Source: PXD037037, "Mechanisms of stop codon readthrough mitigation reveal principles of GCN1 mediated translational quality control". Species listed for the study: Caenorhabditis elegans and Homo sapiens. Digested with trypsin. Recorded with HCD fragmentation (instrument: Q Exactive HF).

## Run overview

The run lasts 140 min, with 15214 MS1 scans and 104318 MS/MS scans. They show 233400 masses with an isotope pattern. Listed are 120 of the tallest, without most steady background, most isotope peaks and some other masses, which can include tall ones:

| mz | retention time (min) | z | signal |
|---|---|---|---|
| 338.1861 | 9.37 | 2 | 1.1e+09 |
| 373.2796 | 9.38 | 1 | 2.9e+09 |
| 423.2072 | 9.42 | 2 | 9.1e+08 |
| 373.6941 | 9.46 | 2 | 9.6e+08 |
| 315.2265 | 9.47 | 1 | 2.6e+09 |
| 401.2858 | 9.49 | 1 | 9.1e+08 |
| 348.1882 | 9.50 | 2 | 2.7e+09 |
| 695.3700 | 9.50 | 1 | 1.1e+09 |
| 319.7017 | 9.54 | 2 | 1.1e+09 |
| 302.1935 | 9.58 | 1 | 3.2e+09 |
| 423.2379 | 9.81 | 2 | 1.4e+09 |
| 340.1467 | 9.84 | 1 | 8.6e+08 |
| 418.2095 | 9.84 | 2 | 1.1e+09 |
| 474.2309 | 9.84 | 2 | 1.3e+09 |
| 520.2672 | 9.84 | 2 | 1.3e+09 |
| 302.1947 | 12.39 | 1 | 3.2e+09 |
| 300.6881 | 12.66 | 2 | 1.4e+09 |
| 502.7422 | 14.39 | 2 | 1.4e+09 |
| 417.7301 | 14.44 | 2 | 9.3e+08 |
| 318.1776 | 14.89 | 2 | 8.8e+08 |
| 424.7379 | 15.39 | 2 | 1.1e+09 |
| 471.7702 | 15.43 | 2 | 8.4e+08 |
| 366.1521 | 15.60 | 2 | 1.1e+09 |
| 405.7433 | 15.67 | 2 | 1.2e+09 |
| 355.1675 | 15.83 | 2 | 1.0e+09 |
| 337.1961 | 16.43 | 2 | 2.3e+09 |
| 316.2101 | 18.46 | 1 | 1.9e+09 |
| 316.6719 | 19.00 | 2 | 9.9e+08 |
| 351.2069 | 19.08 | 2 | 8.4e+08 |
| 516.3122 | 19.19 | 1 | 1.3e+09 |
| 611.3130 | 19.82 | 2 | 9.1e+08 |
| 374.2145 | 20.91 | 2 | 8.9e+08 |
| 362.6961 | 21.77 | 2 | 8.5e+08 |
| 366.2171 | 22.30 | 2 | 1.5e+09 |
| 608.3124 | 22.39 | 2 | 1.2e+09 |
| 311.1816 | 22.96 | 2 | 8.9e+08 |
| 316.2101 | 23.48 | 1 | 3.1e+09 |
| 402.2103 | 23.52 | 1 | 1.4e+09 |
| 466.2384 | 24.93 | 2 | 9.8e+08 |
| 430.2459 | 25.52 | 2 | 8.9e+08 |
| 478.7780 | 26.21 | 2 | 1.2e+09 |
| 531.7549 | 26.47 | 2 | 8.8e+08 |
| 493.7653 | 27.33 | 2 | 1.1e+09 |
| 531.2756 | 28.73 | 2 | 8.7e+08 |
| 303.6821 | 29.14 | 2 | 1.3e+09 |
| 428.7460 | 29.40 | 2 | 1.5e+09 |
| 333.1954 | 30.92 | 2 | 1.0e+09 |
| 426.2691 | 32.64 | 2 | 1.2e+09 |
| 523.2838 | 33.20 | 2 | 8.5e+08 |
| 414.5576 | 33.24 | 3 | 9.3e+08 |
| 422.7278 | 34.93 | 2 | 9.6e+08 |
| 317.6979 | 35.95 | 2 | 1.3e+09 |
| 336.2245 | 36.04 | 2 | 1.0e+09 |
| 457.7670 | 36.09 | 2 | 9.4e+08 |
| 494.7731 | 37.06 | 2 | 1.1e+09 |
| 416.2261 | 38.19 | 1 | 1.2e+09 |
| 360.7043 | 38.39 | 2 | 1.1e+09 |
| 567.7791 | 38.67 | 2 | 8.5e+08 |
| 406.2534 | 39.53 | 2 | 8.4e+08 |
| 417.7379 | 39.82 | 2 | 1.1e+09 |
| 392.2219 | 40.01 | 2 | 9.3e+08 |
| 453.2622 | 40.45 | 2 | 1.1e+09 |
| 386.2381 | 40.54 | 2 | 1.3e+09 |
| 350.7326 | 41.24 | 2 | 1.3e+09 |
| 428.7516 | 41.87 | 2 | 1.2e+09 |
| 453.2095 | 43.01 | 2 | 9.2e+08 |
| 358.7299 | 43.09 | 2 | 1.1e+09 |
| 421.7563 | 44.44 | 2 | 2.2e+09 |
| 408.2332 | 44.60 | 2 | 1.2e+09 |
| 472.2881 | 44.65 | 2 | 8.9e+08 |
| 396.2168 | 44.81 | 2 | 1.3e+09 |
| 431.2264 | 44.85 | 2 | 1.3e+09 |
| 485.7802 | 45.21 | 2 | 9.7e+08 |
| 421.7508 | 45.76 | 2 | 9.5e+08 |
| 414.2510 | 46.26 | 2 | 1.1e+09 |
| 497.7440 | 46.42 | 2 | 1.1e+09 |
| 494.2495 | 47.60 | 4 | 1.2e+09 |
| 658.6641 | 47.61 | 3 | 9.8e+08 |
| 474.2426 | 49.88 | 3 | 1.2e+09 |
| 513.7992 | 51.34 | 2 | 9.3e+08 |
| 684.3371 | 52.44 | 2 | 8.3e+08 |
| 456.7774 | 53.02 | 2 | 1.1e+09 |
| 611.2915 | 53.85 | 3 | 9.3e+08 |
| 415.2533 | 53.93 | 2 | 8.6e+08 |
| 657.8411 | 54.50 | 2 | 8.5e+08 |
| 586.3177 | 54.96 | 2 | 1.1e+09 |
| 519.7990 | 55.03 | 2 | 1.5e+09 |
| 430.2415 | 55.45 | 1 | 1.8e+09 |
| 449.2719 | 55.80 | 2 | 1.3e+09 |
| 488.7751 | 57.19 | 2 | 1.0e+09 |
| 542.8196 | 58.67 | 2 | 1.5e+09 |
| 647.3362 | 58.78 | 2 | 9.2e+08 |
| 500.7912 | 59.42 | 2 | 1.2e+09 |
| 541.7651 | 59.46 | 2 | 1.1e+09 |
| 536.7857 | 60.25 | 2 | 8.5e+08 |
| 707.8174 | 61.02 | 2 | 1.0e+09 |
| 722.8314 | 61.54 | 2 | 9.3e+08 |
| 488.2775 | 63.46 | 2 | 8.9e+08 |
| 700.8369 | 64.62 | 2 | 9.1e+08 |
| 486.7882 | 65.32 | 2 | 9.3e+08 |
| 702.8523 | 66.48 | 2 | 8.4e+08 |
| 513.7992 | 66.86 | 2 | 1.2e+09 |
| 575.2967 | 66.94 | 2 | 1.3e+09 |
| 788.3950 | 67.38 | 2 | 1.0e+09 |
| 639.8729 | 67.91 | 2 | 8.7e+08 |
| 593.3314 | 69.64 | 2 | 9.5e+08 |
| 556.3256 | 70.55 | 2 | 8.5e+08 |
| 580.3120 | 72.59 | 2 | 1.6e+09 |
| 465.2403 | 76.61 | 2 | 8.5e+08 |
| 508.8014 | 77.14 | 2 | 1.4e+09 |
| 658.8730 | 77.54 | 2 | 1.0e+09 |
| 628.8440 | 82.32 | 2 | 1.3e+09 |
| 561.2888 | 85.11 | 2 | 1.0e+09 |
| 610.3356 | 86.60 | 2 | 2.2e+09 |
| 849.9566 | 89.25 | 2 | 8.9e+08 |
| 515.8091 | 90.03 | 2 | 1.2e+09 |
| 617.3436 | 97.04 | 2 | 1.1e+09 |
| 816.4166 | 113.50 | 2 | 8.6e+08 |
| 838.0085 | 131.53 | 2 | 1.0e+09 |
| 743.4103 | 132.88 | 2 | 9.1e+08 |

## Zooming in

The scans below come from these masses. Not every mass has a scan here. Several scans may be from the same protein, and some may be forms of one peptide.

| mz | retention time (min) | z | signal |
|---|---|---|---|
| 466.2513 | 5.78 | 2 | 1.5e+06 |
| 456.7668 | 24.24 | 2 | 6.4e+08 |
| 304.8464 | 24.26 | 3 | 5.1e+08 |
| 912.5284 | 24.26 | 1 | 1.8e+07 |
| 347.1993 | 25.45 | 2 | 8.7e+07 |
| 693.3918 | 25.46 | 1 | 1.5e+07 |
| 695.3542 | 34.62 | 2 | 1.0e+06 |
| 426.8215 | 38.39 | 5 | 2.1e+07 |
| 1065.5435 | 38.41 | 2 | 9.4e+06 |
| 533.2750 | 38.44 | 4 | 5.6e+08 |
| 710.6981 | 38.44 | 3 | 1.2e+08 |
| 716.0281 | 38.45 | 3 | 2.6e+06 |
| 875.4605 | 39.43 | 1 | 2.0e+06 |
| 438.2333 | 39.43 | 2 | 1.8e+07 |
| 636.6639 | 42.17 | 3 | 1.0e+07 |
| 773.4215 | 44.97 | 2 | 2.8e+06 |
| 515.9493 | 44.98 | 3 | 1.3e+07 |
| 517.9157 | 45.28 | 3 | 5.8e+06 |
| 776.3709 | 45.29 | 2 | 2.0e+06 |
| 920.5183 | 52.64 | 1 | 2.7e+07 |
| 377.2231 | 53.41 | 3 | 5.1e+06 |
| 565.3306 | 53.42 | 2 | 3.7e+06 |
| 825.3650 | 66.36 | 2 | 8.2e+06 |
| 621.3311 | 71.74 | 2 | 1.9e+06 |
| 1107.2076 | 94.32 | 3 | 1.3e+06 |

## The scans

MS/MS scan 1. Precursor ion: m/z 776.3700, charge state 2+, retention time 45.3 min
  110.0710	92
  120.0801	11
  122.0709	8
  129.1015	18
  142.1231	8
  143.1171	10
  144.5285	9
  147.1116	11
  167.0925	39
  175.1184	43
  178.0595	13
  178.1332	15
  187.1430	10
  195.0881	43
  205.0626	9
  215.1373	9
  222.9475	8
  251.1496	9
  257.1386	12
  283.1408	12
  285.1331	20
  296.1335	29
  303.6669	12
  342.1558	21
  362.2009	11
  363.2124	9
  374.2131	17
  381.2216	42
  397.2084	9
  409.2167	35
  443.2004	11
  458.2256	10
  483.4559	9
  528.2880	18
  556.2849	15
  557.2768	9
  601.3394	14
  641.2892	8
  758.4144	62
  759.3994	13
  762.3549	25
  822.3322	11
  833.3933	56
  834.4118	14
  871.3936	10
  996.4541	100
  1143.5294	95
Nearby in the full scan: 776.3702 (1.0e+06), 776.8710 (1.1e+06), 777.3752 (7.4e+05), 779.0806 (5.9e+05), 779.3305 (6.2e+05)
Shortlist:
1. ITGHFYAC[Carbamidomethyl]Q[Deamidated]VAQR [fairly high]
2. ITGHFYAC[Carbamidomethyl]QVAQ[Deamidated]R [very low]
The doubt is over which residue is modified.
Identified fragments, taking the likeliest candidate: {"110.0710": "imm. H", "120.0801": "imm. F", "167.0925": "int(GH-CO)", "175.1184": "y1", "187.1430": "a2", "195.0881": "int(GH)", "215.1373": "b2", "257.1386": "int(HF-CO)", "285.1331": "int(HF)", "296.1335": "int(TGH)", "342.1558": "int(GHF)", "374.2131": "y3", "381.2216": "a4", "409.2167": "b4", "443.2004": "int(TGHF)", "528.2880": "a5", "556.2849": "b5", "762.3549": "y6", "833.3933": "y7", "996.4541": "y8", "1143.5294": "y9"}

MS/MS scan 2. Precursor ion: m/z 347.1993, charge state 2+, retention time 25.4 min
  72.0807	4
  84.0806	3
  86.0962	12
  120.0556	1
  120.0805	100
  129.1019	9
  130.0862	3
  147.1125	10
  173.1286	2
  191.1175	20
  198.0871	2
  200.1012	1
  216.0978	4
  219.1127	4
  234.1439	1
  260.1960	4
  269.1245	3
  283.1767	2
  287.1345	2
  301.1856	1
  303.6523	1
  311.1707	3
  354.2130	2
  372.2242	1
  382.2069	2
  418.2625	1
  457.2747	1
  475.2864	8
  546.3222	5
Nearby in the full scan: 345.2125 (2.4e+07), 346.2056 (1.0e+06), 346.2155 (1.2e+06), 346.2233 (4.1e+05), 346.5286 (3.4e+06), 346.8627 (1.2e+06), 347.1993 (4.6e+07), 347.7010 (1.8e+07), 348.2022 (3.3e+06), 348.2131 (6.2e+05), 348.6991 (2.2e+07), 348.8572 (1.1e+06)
Shortlist:
1. FAGASIK [high]
Identified fragments: {"84.0806": "imm. K-NH3", "86.0962": "imm. L/I", "120.0805": "imm. F", "129.1019": "y1-H2O", "130.0862": "y1-NH3", "147.1125": "y1", "191.1175": "a2", "198.0871": "int(GAS-H2O)", "200.1012": "int(AGA)", "216.0978": "int(GAS)", "219.1127": "b2", "260.1960": "y2", "287.1345": "int(AGAS)", "418.2625": "y4", "457.2747": "y5-H2O", "475.2864": "y5", "546.3222": "y6"}

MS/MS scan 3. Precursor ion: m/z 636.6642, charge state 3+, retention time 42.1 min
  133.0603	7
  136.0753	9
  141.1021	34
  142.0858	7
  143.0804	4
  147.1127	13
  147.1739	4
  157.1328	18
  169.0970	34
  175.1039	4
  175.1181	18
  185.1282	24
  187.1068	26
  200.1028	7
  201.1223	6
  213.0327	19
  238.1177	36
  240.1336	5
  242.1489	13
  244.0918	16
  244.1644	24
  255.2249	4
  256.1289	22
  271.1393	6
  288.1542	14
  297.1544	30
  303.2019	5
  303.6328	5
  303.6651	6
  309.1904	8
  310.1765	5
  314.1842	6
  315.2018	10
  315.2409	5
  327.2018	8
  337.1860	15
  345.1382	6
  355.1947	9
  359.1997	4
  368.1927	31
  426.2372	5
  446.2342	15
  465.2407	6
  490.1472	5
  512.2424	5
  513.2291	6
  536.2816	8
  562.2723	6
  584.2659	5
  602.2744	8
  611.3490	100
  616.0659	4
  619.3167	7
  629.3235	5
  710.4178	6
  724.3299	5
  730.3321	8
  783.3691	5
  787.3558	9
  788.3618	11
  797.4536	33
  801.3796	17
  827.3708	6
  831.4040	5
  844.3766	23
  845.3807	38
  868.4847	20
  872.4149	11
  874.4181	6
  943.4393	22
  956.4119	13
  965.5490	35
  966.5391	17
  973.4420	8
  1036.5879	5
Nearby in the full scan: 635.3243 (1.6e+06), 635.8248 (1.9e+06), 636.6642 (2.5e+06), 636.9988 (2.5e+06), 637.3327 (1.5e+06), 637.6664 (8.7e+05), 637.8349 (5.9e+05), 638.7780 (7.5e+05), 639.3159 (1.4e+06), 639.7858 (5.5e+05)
Shortlist:
1. DQTK[Carboxymethyl]AQAAAPASVPAQAPK [medium]
Identified fragments: {"147.1127": "y1", "238.1177": "int(PAS-H2O)", "240.1336": "int(AAP)", "244.0918": "b2", "244.1644": "y2", "256.1289": "int(PAS)", "271.1393": "int(AQA)", "297.1544": "int(PAQ)", "315.2018": "y3", "345.1382": "b3", "355.1947": "int(PASV)", "368.1927": "int(PAQA)", "426.2372": "y4-NH3", "465.2407": "int(PAQAP)", "512.2424": "b10-NH3 2+", "513.2291": "b4-H2O", "584.2659": "b5-H2O", "602.2744": "b5", "611.3490": "y6", "710.4178": "y7", "730.3321": "b6", "783.3691": "b7-H2O", "797.4536": "y8", "801.3796": "b7", "868.4847": "y9", "872.4149": "b8", "943.4393": "b9", "965.5490": "y10", "1036.5879": "y11"}

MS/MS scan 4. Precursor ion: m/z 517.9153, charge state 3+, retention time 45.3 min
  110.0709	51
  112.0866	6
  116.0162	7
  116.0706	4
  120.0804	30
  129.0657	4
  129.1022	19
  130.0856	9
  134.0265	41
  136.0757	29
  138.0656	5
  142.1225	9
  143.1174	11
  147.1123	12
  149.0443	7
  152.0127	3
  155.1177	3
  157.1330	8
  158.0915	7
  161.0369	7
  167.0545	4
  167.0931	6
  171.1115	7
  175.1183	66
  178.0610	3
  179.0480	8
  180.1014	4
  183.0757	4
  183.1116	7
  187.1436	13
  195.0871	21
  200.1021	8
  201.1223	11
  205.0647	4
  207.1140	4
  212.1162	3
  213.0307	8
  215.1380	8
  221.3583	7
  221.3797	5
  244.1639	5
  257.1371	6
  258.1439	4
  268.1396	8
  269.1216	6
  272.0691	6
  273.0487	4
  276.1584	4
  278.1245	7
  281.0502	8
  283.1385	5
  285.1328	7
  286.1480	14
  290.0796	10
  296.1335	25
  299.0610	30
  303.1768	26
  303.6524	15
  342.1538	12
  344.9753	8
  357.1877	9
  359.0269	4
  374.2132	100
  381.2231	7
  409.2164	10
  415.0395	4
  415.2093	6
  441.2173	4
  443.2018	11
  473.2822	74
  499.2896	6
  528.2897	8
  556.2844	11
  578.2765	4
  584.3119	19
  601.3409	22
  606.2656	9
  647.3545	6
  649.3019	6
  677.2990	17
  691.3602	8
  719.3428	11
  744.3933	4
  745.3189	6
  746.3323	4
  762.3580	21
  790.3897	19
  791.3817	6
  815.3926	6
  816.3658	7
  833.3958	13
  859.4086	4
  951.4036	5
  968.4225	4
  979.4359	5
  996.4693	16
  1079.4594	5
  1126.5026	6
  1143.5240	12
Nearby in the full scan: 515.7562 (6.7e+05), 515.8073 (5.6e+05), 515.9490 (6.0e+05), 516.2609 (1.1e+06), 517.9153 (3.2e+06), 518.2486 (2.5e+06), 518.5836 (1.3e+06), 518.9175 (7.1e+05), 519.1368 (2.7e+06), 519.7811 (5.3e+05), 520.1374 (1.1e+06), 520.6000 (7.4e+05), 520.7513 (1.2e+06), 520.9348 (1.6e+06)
The same neutral mass as scan 1, at another charge and at about the same time. Shared peaks include that scan's b4, b5, y1, y3, y6, y7, y8 and y9.
Shortlist:
1. ITGHFYAC[Carbamidomethyl]Q[Deamidated]VAQR [high]
Identified fragments: {"110.0709": "imm. H", "112.0866": "imm. R-NH3", "120.0804": "imm. F", "136.0757": "imm. Y", "143.1174": "int(VA-CO)", "158.0915": "y1-NH3", "167.0931": "int(GH-CO)", "171.1115": "int(VA)", "175.1183": "y1", "187.1436": "a2", "195.0871": "int(GH)", "200.1021": "int(AQ)", "215.1380": "b2", "244.1639": "a3", "257.1371": "int(HF-CO)", "278.1245": "int(TGH-H2O)", "285.1328": "int(HF)", "286.1480": "y2-NH3", "290.0796": "int(C[Carbamidomethyl]Q[Deamidated])", "296.1335": "int(TGH)", "303.1768": "y2", "342.1538": "int(GHF)", "357.1877": "y3-NH3", "374.2132": "y3", "381.2231": "a4", "409.2164": "b4", "443.2018": "int(TGHF)", "473.2822": "y4", "528.2897": "a5", "556.2844": "b5", "719.3428": "b6", "745.3189": "y6-NH3", "762.3580": "y6", "790.3897": "b7", "816.3658": "y7-NH3", "833.3958": "y7", "979.4359": "y8-NH3", "996.4693": "y8", "1079.4594": "b9", "1126.5026": "y9-NH3", "1143.5240": "y9"}

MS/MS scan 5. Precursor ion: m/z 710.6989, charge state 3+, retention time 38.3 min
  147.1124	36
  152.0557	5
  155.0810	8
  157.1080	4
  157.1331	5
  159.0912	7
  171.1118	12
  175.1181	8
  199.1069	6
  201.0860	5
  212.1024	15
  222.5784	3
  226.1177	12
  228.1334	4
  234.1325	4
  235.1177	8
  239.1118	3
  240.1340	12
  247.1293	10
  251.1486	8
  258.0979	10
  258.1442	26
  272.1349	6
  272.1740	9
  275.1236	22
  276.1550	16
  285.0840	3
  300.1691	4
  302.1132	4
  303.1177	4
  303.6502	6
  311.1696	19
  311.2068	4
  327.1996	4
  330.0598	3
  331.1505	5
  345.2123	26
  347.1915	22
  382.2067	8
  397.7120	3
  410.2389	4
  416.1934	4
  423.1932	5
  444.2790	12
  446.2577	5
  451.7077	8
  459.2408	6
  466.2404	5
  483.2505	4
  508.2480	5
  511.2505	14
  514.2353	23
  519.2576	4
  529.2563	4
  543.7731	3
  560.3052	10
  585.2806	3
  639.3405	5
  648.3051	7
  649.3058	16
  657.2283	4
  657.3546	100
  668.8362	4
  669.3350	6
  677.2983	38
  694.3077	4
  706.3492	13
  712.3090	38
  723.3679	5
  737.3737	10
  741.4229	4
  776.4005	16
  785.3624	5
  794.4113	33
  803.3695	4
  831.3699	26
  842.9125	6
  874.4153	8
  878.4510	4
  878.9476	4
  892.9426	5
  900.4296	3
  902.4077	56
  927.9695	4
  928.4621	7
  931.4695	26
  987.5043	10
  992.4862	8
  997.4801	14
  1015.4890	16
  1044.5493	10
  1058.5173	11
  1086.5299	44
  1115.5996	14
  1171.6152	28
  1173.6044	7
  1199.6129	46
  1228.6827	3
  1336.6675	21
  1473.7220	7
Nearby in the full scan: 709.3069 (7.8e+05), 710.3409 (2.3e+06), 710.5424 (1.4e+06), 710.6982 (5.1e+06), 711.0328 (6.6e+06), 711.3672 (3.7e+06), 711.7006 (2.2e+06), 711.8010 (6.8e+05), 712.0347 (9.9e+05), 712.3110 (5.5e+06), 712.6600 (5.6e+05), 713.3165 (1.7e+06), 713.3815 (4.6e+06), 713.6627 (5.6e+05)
Shortlist:
1. RDQNYPGAIAIHHPNVAEK [high]
Identified fragments: {"147.1124": "y1", "155.0810": "int(PG)", "171.1118": "int(VA)", "201.0860": "int(AE)", "212.1024": "int(PN)", "226.1177": "int(PGA)", "235.1177": "int(HP)", "247.1293": "int(HH-CO)", "251.1486": "int(IH)", "258.1442": "y2-H2O", "272.1349": "b2", "275.1236": "int(HH)", "276.1550": "y2", "311.1696": "int(PNV)", "347.1915": "y3", "382.2067": "int(PNVA)", "397.7120": "y7 2+", "410.2389": "int(PGAIA)", "416.1934": "b7 2+", "446.2577": "y4", "451.7077": "b8 2+", "466.2404": "y8 2+", "508.2480": "b9 2+", "511.2505": "int(PNVAE)", "514.2353": "b4", "543.7731": "b10 2+", "560.3052": "y5", "639.3405": "y6-H2O", "649.3058": "a5", "657.3546": "y6", "668.8362": "b12 2+", "669.3350": "b12 2+ isotope", "677.2983": "b5", "737.3737": "b13 2+", "776.4005": "y7-H2O", "794.4113": "y7", "831.3699": "b7", "842.9125": "b15 2+", "874.4153": "a8", "902.4077": "b8", "927.9695": "b17 2+", "931.4695": "y8", "987.5043": "y18 2+", "992.4862": "b18 2+", "997.4801": "b9-H2O", "1015.4890": "b9", "1044.5493": "y9", "1086.5299": "b10", "1115.5996": "y10", "1171.6152": "a11", "1199.6129": "b11", "1228.6827": "y11", "1336.6675": "b12", "1473.7220": "b13"}

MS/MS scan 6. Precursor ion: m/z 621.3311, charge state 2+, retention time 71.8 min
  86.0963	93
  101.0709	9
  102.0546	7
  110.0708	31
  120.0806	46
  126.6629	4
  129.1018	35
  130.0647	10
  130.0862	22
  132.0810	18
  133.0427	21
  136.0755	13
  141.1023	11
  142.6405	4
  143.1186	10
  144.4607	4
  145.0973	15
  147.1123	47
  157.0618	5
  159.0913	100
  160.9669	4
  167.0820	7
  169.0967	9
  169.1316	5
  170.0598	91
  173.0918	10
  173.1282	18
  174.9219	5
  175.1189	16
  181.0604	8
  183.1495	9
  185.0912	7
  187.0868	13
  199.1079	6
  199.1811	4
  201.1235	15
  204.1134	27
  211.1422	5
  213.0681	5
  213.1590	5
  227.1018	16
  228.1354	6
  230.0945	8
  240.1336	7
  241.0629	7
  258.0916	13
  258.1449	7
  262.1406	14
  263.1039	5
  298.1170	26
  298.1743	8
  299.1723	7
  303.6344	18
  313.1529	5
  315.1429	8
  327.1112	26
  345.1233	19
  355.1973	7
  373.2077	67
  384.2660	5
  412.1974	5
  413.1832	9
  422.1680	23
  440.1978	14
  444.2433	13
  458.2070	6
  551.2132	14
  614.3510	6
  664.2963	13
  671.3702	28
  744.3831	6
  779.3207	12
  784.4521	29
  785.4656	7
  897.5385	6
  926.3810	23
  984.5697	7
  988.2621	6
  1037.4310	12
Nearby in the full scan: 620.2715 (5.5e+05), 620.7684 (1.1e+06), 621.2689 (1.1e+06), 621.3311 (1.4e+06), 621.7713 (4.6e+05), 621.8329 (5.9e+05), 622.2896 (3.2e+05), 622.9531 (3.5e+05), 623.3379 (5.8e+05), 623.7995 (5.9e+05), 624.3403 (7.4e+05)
Shortlist:
1. C[Carbamidomethyl]PSILGGLAPEK [high]
Identified fragments: {"86.0963": "imm. L/I", "102.0546": "imm. E", "129.1018": "y1-H2O", "130.0862": "y1-NH3", "133.0427": "a1", "147.1123": "y1", "228.1354": "int(LGG)", "230.0945": "a2", "258.0916": "b2", "258.1449": "y2-H2O", "298.1743": "int(PSI)", "299.1723": "int(GGLA)", "327.1112": "b3-H2O", "345.1233": "b3", "355.1973": "y3-H2O", "373.2077": "y3", "440.1978": "b4-H2O", "444.2433": "y4", "458.2070": "b4", "614.3510": "y6", "671.3702": "y7", "784.4521": "y8", "897.5385": "y9", "984.5697": "y10"}
Further peaks fit a co-eluting peptide: WQFDIEC[Carbamidomethyl]DK/2 at m/z 620.77, with y2 262.1406, b2 315.1429, y3 422.1680, y4 551.2132, y5 664.2963, y6 779.3207

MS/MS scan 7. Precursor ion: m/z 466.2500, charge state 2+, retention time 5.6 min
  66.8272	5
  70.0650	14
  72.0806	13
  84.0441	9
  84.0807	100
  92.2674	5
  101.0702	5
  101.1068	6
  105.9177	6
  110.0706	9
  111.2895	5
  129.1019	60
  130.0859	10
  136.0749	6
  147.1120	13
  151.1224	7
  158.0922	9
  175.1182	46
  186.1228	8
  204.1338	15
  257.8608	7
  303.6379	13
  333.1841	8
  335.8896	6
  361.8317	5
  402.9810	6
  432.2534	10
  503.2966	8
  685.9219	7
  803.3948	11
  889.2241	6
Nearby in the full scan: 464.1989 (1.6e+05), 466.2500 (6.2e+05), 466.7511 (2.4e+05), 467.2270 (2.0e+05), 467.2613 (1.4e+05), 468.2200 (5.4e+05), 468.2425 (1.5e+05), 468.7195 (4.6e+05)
Shortlist:
1. KGNEAVASR [high]
Identified fragments: {"72.0806": "imm. V", "84.0441": "imm. E-H2O", "84.0807": "imm. K-NH3", "101.1068": "a1", "158.0922": "y1-NH3", "175.1182": "y1", "186.1228": "b2", "333.1841": "y3", "432.2534": "y4", "803.3948": "y8"}

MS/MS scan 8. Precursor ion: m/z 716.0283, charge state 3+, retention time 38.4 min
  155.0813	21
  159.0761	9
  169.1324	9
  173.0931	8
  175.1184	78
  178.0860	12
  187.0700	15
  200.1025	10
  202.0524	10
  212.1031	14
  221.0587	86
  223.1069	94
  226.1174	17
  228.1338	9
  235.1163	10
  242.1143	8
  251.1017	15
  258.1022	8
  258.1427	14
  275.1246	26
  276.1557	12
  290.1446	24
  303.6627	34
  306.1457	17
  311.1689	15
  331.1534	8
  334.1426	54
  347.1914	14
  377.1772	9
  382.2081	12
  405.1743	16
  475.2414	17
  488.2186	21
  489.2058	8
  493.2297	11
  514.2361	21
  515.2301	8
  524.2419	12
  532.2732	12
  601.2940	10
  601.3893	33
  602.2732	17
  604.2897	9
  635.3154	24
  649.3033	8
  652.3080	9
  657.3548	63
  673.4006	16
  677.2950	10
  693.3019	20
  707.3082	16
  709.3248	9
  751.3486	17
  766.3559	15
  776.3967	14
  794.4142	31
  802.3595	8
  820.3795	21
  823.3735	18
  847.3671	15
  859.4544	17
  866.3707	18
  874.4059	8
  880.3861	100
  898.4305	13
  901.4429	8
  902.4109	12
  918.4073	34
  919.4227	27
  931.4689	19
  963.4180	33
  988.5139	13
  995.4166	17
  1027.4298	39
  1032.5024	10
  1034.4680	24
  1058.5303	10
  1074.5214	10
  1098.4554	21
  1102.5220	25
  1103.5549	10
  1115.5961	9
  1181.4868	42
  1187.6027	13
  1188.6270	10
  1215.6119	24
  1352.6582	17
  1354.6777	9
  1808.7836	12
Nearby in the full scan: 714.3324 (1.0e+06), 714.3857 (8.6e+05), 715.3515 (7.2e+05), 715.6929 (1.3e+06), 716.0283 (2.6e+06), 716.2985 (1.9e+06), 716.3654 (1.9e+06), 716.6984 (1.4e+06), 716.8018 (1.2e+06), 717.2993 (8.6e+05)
Compared with scan 5, this peptide measures about 15.99 Da heavier. The peaks in common include that scan's b4, b5, y2, y3, y6, y7, y8 and y10. Shifted by that mass: that scan's b7 to 847.3671, b8 to 918.4073, b10 to 1102.5220, b11 to 1215.6119, b12 to 1352.6582.
Shortlist:
1. RDQNYP[Oxidation]GAIAIHHPNVAEK [medium]
Identified fragments: {"258.1427": "y2-H2O", "276.1557": "y2", "347.1914": "y3", "514.2361": "b4", "649.3033": "a5", "657.3548": "y6", "677.2950": "b5", "776.3967": "y7-H2O", "794.4142": "y7", "847.3671": "b7", "918.4073": "b8", "931.4689": "y8", "1102.5220": "b10", "1115.5961": "y10", "1215.6119": "b11", "1352.6582": "b12"}

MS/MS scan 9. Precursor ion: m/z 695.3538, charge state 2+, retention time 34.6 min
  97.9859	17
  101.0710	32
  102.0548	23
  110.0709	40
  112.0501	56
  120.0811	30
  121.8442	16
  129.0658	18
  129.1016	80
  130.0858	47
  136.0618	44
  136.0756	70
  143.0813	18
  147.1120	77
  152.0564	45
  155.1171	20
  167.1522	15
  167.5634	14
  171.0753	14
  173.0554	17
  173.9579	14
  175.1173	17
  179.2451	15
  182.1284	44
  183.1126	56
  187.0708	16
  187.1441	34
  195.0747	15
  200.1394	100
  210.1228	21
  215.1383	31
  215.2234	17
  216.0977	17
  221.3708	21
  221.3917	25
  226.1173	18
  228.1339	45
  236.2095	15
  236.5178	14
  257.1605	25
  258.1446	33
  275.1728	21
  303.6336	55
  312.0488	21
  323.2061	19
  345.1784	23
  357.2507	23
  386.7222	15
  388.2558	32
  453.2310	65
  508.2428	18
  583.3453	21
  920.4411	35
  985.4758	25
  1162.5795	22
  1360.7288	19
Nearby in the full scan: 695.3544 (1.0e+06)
Shortlist:
1. QVLEM[Oxidation]QEQLQK [high]
Identified fragments: {"101.0710": "a1", "102.0548": "imm. E", "129.1016": "y1-H2O", "130.0858": "y1-NH3", "147.1120": "y1", "200.1394": "a2", "210.1228": "b2-H2O", "228.1339": "b2", "257.1605": "y2-H2O", "258.1446": "y2-NH3", "275.1728": "y2", "323.2061": "b3-H2O", "388.2558": "y3", "453.2310": "b4-NH3", "920.4411": "y7", "1162.5795": "y9"}

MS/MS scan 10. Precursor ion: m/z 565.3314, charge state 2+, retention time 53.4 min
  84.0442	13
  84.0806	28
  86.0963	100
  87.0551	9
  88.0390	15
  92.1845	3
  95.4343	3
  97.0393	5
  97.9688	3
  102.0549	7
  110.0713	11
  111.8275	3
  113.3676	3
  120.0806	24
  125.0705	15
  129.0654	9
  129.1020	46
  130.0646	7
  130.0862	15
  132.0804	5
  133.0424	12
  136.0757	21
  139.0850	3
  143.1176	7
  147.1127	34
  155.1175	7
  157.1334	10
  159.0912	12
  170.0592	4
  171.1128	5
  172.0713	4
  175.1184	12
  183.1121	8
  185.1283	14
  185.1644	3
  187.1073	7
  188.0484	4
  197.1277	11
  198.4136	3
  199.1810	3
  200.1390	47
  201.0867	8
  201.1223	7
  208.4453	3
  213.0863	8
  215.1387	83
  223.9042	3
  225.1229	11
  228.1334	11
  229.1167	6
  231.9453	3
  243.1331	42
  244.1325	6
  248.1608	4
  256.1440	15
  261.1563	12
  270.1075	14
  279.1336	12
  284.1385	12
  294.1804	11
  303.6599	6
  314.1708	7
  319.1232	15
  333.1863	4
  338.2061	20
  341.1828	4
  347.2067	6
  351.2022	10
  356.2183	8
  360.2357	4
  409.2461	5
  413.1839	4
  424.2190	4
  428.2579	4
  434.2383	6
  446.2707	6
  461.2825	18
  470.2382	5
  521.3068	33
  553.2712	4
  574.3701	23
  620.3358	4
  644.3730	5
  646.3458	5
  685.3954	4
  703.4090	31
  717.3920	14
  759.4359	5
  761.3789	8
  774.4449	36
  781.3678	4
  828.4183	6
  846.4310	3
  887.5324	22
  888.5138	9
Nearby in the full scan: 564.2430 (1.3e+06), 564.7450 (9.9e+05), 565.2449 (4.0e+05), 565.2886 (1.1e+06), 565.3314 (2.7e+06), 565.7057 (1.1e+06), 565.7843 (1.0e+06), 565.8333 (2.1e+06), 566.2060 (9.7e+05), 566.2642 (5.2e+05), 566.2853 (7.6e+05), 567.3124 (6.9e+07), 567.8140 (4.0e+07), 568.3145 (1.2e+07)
Shortlist:
1. EILAELTGRK [high]
Identified fragments: {"84.0442": "imm. E-H2O", "84.0806": "imm. K-NH3", "86.0963": "imm. L/I", "102.0549": "a1", "129.1020": "y1-H2O", "130.0862": "y1-NH3", "147.1127": "y1", "215.1387": "a2", "225.1229": "b2-H2O", "243.1331": "b2", "314.1708": "int(LAE)", "338.2061": "b3-H2O", "356.2183": "b3", "360.2357": "y3", "409.2461": "b4-H2O", "428.2579": "int(LTGR)", "461.2825": "y4", "574.3701": "y5", "685.3954": "y6-H2O", "703.4090": "y6", "774.4449": "y7", "887.5324": "y8"}

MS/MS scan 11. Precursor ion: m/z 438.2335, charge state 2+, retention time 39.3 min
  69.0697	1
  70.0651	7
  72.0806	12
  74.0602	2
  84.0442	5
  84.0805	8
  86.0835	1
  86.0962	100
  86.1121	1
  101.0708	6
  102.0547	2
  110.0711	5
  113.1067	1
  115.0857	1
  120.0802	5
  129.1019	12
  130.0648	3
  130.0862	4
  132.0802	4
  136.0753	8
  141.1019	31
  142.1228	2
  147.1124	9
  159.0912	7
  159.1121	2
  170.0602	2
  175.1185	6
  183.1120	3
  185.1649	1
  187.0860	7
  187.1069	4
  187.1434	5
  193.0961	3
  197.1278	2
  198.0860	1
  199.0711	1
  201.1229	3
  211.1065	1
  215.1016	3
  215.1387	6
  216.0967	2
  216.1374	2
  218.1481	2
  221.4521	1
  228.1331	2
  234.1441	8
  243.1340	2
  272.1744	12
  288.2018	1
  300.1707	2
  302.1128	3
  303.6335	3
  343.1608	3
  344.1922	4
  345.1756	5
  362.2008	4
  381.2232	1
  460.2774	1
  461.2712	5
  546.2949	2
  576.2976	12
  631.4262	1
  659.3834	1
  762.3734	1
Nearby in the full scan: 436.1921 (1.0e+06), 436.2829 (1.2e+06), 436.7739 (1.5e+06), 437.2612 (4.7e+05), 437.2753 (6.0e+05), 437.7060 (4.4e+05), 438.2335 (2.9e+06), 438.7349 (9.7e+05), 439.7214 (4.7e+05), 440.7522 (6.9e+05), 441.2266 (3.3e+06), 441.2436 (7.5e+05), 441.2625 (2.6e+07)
Shortlist:
1. LWDVQSK [high]
Identified fragments: {"72.0806": "imm. V", "84.0442": "imm. Q-NH3", "84.0805": "imm. K-NH3", "86.0962": "imm. L/I", "101.0708": "imm. Q", "129.1019": "y1-H2O", "130.0862": "y1-NH3", "147.1124": "y1", "159.0912": "imm. W", "187.1069": "int(DV-CO)", "198.0860": "int(QS-H2O)", "215.1016": "int(DV)", "216.0967": "int(QS)", "228.1331": "int(VQ)", "234.1441": "y2", "272.1744": "a2", "300.1707": "b2", "302.1128": "int(WD)", "343.1608": "int(DVQ)", "344.1922": "y3-H2O", "345.1756": "y3-NH3", "362.2008": "y3", "461.2712": "y4", "576.2976": "y5", "762.3734": "y6"}

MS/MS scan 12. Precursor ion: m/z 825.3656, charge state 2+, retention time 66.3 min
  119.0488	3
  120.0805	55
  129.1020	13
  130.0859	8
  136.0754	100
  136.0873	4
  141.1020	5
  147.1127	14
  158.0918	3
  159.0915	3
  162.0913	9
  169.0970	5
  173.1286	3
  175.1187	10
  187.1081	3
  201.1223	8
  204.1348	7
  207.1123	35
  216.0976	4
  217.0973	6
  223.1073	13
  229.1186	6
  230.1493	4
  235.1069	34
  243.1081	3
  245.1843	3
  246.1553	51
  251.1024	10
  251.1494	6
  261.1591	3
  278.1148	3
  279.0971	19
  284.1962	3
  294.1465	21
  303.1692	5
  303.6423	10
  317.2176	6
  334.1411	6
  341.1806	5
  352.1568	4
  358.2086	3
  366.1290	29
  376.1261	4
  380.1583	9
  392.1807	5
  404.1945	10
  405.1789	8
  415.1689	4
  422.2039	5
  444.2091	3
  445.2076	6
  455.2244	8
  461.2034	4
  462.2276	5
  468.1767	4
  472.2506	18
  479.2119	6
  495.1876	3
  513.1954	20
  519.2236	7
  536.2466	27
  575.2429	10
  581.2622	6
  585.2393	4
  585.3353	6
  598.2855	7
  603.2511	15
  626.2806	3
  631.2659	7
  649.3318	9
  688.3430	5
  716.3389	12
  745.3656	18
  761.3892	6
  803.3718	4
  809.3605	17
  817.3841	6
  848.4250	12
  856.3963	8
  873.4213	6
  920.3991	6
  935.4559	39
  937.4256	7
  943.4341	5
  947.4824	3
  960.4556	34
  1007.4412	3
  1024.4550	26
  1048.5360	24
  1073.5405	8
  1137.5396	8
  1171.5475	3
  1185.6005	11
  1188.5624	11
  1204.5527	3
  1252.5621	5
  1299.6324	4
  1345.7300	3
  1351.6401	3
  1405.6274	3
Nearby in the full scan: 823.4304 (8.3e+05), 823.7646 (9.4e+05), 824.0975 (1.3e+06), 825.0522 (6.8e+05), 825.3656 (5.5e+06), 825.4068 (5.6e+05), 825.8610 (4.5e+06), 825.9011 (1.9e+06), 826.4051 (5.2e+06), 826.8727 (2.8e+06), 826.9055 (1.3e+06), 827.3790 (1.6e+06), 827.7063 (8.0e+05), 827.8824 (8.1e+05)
Shortlist:
1. FSYDLSQC[Carbamidomethyl]INQM[Oxidation]K [high]
Identified fragments: {"120.0805": "imm. F", "129.1020": "y1-H2O", "130.0859": "y1-NH3", "136.0754": "imm. Y", "147.1127": "y1", "173.1286": "int(LS-CO)", "201.1223": "int(LS)", "207.1123": "a2", "216.0976": "int(SQ)", "217.0973": "b2-H2O", "223.1073": "int(SY-CO)", "229.1186": "int(DL)", "230.1493": "y2-CH4SO", "235.1069": "b2", "243.1081": "int(NQ)", "251.1024": "int(SY)", "279.0971": "int(YD)", "294.1465": "y2", "358.2086": "y3-CH4SO", "366.1290": "int(SYD)", "376.1261": "int(SQC[Carbamidomethyl])", "380.1583": "b3-H2O", "392.1807": "int(YDL)", "404.1945": "y3-H2O", "405.1789": "y6 2+", "422.2039": "y3", "444.2091": "int(DLSQ)", "472.2506": "y4-CH4SO", "479.2119": "int(SYDL)", "495.1876": "b4-H2O", "513.1954": "b4", "519.2236": "y4-NH3", "536.2466": "y4", "585.3353": "y5-CH4SO", "598.2855": "a5", "626.2806": "b5", "649.3318": "y5", "745.3656": "y6-CH4SO", "809.3605": "y6", "873.4213": "y7-CH4SO", "920.3991": "y7-NH3", "937.4256": "y7", "960.4556": "y8-CH4SO", "1007.4412": "y8-NH3", "1024.4550": "y8", "1073.5405": "y9-CH4SO", "1137.5396": "y9", "1188.5624": "y10-CH4SO", "1252.5621": "y10"}

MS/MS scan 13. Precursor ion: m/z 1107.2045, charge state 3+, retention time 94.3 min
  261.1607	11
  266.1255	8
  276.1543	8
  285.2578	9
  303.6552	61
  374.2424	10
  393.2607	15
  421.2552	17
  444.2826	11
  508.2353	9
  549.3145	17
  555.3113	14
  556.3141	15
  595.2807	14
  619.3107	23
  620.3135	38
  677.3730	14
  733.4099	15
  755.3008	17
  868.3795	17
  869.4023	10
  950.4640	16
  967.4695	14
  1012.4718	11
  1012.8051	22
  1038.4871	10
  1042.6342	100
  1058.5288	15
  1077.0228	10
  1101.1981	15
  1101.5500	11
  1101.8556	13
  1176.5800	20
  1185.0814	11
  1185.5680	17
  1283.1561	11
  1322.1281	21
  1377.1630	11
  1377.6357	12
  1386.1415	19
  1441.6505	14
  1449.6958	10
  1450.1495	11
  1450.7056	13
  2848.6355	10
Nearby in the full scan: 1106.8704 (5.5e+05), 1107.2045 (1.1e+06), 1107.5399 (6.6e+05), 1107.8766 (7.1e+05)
Shortlist:
1. LGLHQQGSEPSYLDRTEQLQ[Deamidated]AVLC[Carbamidomethyl]STMEK [low]
2. LGLHQQGSEPSYLDRTEQLQAVLC[Carbamidomethyl]STMEK selected as M+1 [low]
3. LGLHQQGSEPSYLDRTEQ[Deamidated]LQAVLC[Carbamidomethyl]STMEK [very low]
Identified fragments, taking the likeliest candidate: {"266.1255": "int(HQ)", "276.1543": "y2", "393.2607": "a4", "421.2552": "b4", "508.2353": "y4", "549.3145": "b5", "595.2807": "y5", "677.3730": "b6", "755.3008": "y6", "868.3795": "y7", "950.4640": "b9", "967.4695": "y8", "1012.8051": "y26 3+", "1038.4871": "y9", "1077.0228": "b19 2+", "1101.1981": "prec-H2O 3+", "1176.5800": "y20-H2O 2+", "1185.5680": "y20 2+", "1283.1561": "b23 2+", "1322.1281": "y23 2+", "1377.1630": "y24-H2O 2+", "1377.6357": "y24-NH3 2+", "1386.1415": "y24 2+", "1441.6505": "y25-NH3 2+", "1450.1495": "y25 2+"}

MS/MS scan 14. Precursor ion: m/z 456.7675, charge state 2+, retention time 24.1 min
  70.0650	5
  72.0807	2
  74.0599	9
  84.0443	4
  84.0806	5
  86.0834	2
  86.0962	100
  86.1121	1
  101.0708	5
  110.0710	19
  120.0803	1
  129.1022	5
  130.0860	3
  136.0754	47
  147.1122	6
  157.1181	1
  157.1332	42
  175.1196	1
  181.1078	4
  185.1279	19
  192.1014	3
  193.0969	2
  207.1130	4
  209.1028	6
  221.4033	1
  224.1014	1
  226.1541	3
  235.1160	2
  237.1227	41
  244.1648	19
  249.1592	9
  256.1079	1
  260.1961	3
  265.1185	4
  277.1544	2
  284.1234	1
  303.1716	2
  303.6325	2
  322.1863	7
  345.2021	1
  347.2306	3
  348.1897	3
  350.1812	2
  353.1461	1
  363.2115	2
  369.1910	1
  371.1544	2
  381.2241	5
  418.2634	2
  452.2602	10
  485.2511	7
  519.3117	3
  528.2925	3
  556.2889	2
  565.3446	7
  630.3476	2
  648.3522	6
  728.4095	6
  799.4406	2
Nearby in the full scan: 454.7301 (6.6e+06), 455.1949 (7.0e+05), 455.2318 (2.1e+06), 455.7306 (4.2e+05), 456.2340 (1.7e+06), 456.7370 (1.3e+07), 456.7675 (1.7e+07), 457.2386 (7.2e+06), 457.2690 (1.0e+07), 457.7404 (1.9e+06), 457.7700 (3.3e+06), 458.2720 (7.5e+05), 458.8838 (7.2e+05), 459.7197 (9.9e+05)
Shortlist:
1. LAYIAHPK [high]
Identified fragments: {"70.0650": "imm. P", "84.0806": "imm. K-NH3", "86.0962": "imm. L/I", "110.0710": "imm. H", "129.1022": "y1-H2O", "130.0860": "y1-NH3", "136.0754": "imm. Y", "147.1122": "y1", "157.1332": "a2", "181.1078": "int(AH-CO)", "185.1279": "b2", "209.1028": "int(AH)", "226.1541": "y2-H2O", "235.1160": "int(HP)", "244.1648": "y2", "249.1592": "int(YI-CO)", "277.1544": "int(YI)", "322.1863": "int(IAH)", "348.1897": "b3", "363.2115": "y3-H2O", "381.2241": "y3", "452.2602": "y4", "485.2511": "int(YIAH)", "565.3446": "y5", "728.4095": "y6", "799.4406": "y7"}

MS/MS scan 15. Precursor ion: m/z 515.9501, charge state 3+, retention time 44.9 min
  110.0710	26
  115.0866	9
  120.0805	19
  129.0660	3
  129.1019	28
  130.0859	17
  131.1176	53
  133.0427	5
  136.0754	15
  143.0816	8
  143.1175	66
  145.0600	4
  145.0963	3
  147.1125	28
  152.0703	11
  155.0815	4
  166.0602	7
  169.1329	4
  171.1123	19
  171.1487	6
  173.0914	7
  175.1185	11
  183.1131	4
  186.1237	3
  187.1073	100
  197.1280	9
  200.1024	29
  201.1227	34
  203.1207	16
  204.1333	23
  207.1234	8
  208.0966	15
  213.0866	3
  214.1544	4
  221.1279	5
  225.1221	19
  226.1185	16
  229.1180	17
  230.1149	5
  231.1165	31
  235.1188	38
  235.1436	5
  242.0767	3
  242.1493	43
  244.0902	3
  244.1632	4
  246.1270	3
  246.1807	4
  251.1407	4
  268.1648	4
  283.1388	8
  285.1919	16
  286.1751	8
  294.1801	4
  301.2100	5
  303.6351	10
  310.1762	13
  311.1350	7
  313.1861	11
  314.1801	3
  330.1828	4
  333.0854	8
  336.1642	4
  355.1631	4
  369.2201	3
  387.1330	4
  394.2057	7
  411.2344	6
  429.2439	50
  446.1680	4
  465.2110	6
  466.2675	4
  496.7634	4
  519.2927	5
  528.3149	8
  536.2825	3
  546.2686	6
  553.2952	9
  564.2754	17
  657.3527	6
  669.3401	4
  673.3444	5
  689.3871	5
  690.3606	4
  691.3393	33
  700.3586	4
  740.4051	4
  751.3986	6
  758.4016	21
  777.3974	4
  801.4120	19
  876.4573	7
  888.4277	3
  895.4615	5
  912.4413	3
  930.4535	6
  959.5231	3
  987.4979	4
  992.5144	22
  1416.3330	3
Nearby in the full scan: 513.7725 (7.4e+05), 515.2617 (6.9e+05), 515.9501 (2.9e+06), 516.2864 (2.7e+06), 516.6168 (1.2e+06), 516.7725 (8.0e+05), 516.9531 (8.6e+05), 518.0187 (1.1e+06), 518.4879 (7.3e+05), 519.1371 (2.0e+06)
Shortlist:
1. LQAAGLPHTEVPQGK [high]
Identified fragments: {"110.0710": "imm. H", "129.1019": "y1-H2O", "130.0859": "y1-NH3", "147.1125": "y1", "186.1237": "y2-H2O", "187.1073": "y2-NH3", "200.1024": "int(AAG)", "204.1333": "y2", "214.1544": "a2", "225.1221": "b2-NH3", "242.1493": "b2", "268.1648": "int(GLP)", "283.1388": "int(PQG)", "285.1919": "a3", "313.1861": "b3", "314.1801": "y3-H2O", "336.1642": "int(PHT)", "411.2344": "y4-H2O", "429.2439": "y4", "465.2110": "int(PHTE)", "496.7634": "y9 2+", "528.3149": "y5", "564.2754": "int(PHTEV)", "657.3527": "y6", "758.4016": "y7", "895.4615": "y8", "992.5144": "y9"}
Further peaks fit a co-eluting peptide: VETFSGVYK/2 at m/z 515.26, with b2 229.1180, y2 310.1762, y4 466.2675, y5 553.2952, y7 801.4120, y8 930.4535

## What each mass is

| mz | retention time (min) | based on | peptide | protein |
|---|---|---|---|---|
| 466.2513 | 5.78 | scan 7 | KGNEAVASR | GOLM1 |
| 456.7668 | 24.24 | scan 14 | LAYIAHPK | RPL29 |
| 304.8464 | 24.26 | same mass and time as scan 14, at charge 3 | LAYIAHPK | RPL29 |
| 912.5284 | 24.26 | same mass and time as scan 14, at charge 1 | LAYIAHPK | RPL29 |
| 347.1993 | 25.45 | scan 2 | FAGASIK | IGF2BP3 (or a close relative) |
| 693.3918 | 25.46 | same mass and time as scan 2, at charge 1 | FAGASIK | IGF2BP3 (or a close relative) |
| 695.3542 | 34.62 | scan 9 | QVLEM[Oxidation]QEQLQK | ATP6V0A2 |
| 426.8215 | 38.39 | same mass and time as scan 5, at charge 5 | RDQNYPGAIAIHHPNVAEK | Protease 1 (P15636) of Achromobacter lyticus, a contaminant |
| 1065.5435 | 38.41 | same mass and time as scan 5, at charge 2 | RDQNYPGAIAIHHPNVAEK | Protease 1 (P15636) of Achromobacter lyticus, a contaminant |
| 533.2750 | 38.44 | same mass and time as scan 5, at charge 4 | RDQNYPGAIAIHHPNVAEK | Protease 1 (P15636) of Achromobacter lyticus, a contaminant |
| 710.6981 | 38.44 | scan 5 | RDQNYPGAIAIHHPNVAEK | Protease 1 (P15636) of Achromobacter lyticus, a contaminant |
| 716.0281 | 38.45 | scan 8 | RDQNYP[Oxidation]GAIAIHHPNVAEK (uncertain) | Protease 1 (P15636) of Achromobacter lyticus, a contaminant, if the peptide is right |
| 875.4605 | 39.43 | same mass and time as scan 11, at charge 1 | LWDVQSK | WDR18 |
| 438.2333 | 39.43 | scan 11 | LWDVQSK | WDR18 |
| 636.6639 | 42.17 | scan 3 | DQTK[Carboxymethyl]AQAAAPASVPAQAPK (uncertain) | RPL29, if the peptide is right |
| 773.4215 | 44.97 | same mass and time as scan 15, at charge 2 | LQAAGLPHTEVPQGK | GOLM1 |
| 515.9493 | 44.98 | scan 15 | LQAAGLPHTEVPQGK | GOLM1 |
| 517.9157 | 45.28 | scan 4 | ITGHFYAC[Carbamidomethyl]Q[Deamidated]VAQR | IGF2BP3 |
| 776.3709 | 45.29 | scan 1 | ITGHFYAC[Carbamidomethyl]Q[Deamidated]VAQR (site uncertain) | IGF2BP3 |
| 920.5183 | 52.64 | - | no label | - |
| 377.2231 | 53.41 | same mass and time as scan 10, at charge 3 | EILAELTGRK | PDHA1 |
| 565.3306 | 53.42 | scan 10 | EILAELTGRK | PDHA1 |
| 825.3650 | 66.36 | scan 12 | FSYDLSQC[Carbamidomethyl]INQM[Oxidation]K | GOLM1 |
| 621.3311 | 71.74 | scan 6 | C[Carbamidomethyl]PSILGGLAPEK | CNOT1 |
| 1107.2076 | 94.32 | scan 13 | LGLHQQGSEPSYLDRTEQLQ[Deamidated]AVLC[Carbamidomethyl]STMEK (modification uncertain) | WDR18 |

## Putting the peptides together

- Scans 1, 2 and 4: 2 peptides of Insulin-like growth factor 2 mRNA-binding protein 3 (IGF2BP3, O00425, Homo sapiens). These scans cover residues 434-440 and 539-551 of its 579 residues. 1 of the peptides could also come from a close relative.
- Scans 7, 12 and 15: 3 peptides of Golgi membrane protein 1 (GOLM1, Q8NBJ4, Homo sapiens). These scans cover residues 152-164, 180-188 and 210-224 of its 401 residues.
- Scans 11 and 13: 2 peptides of WD repeat-containing protein 18 (WDR18, Q9BV38, Homo sapiens). These scans cover residues 295-301 and 361-389 of its 432 residues.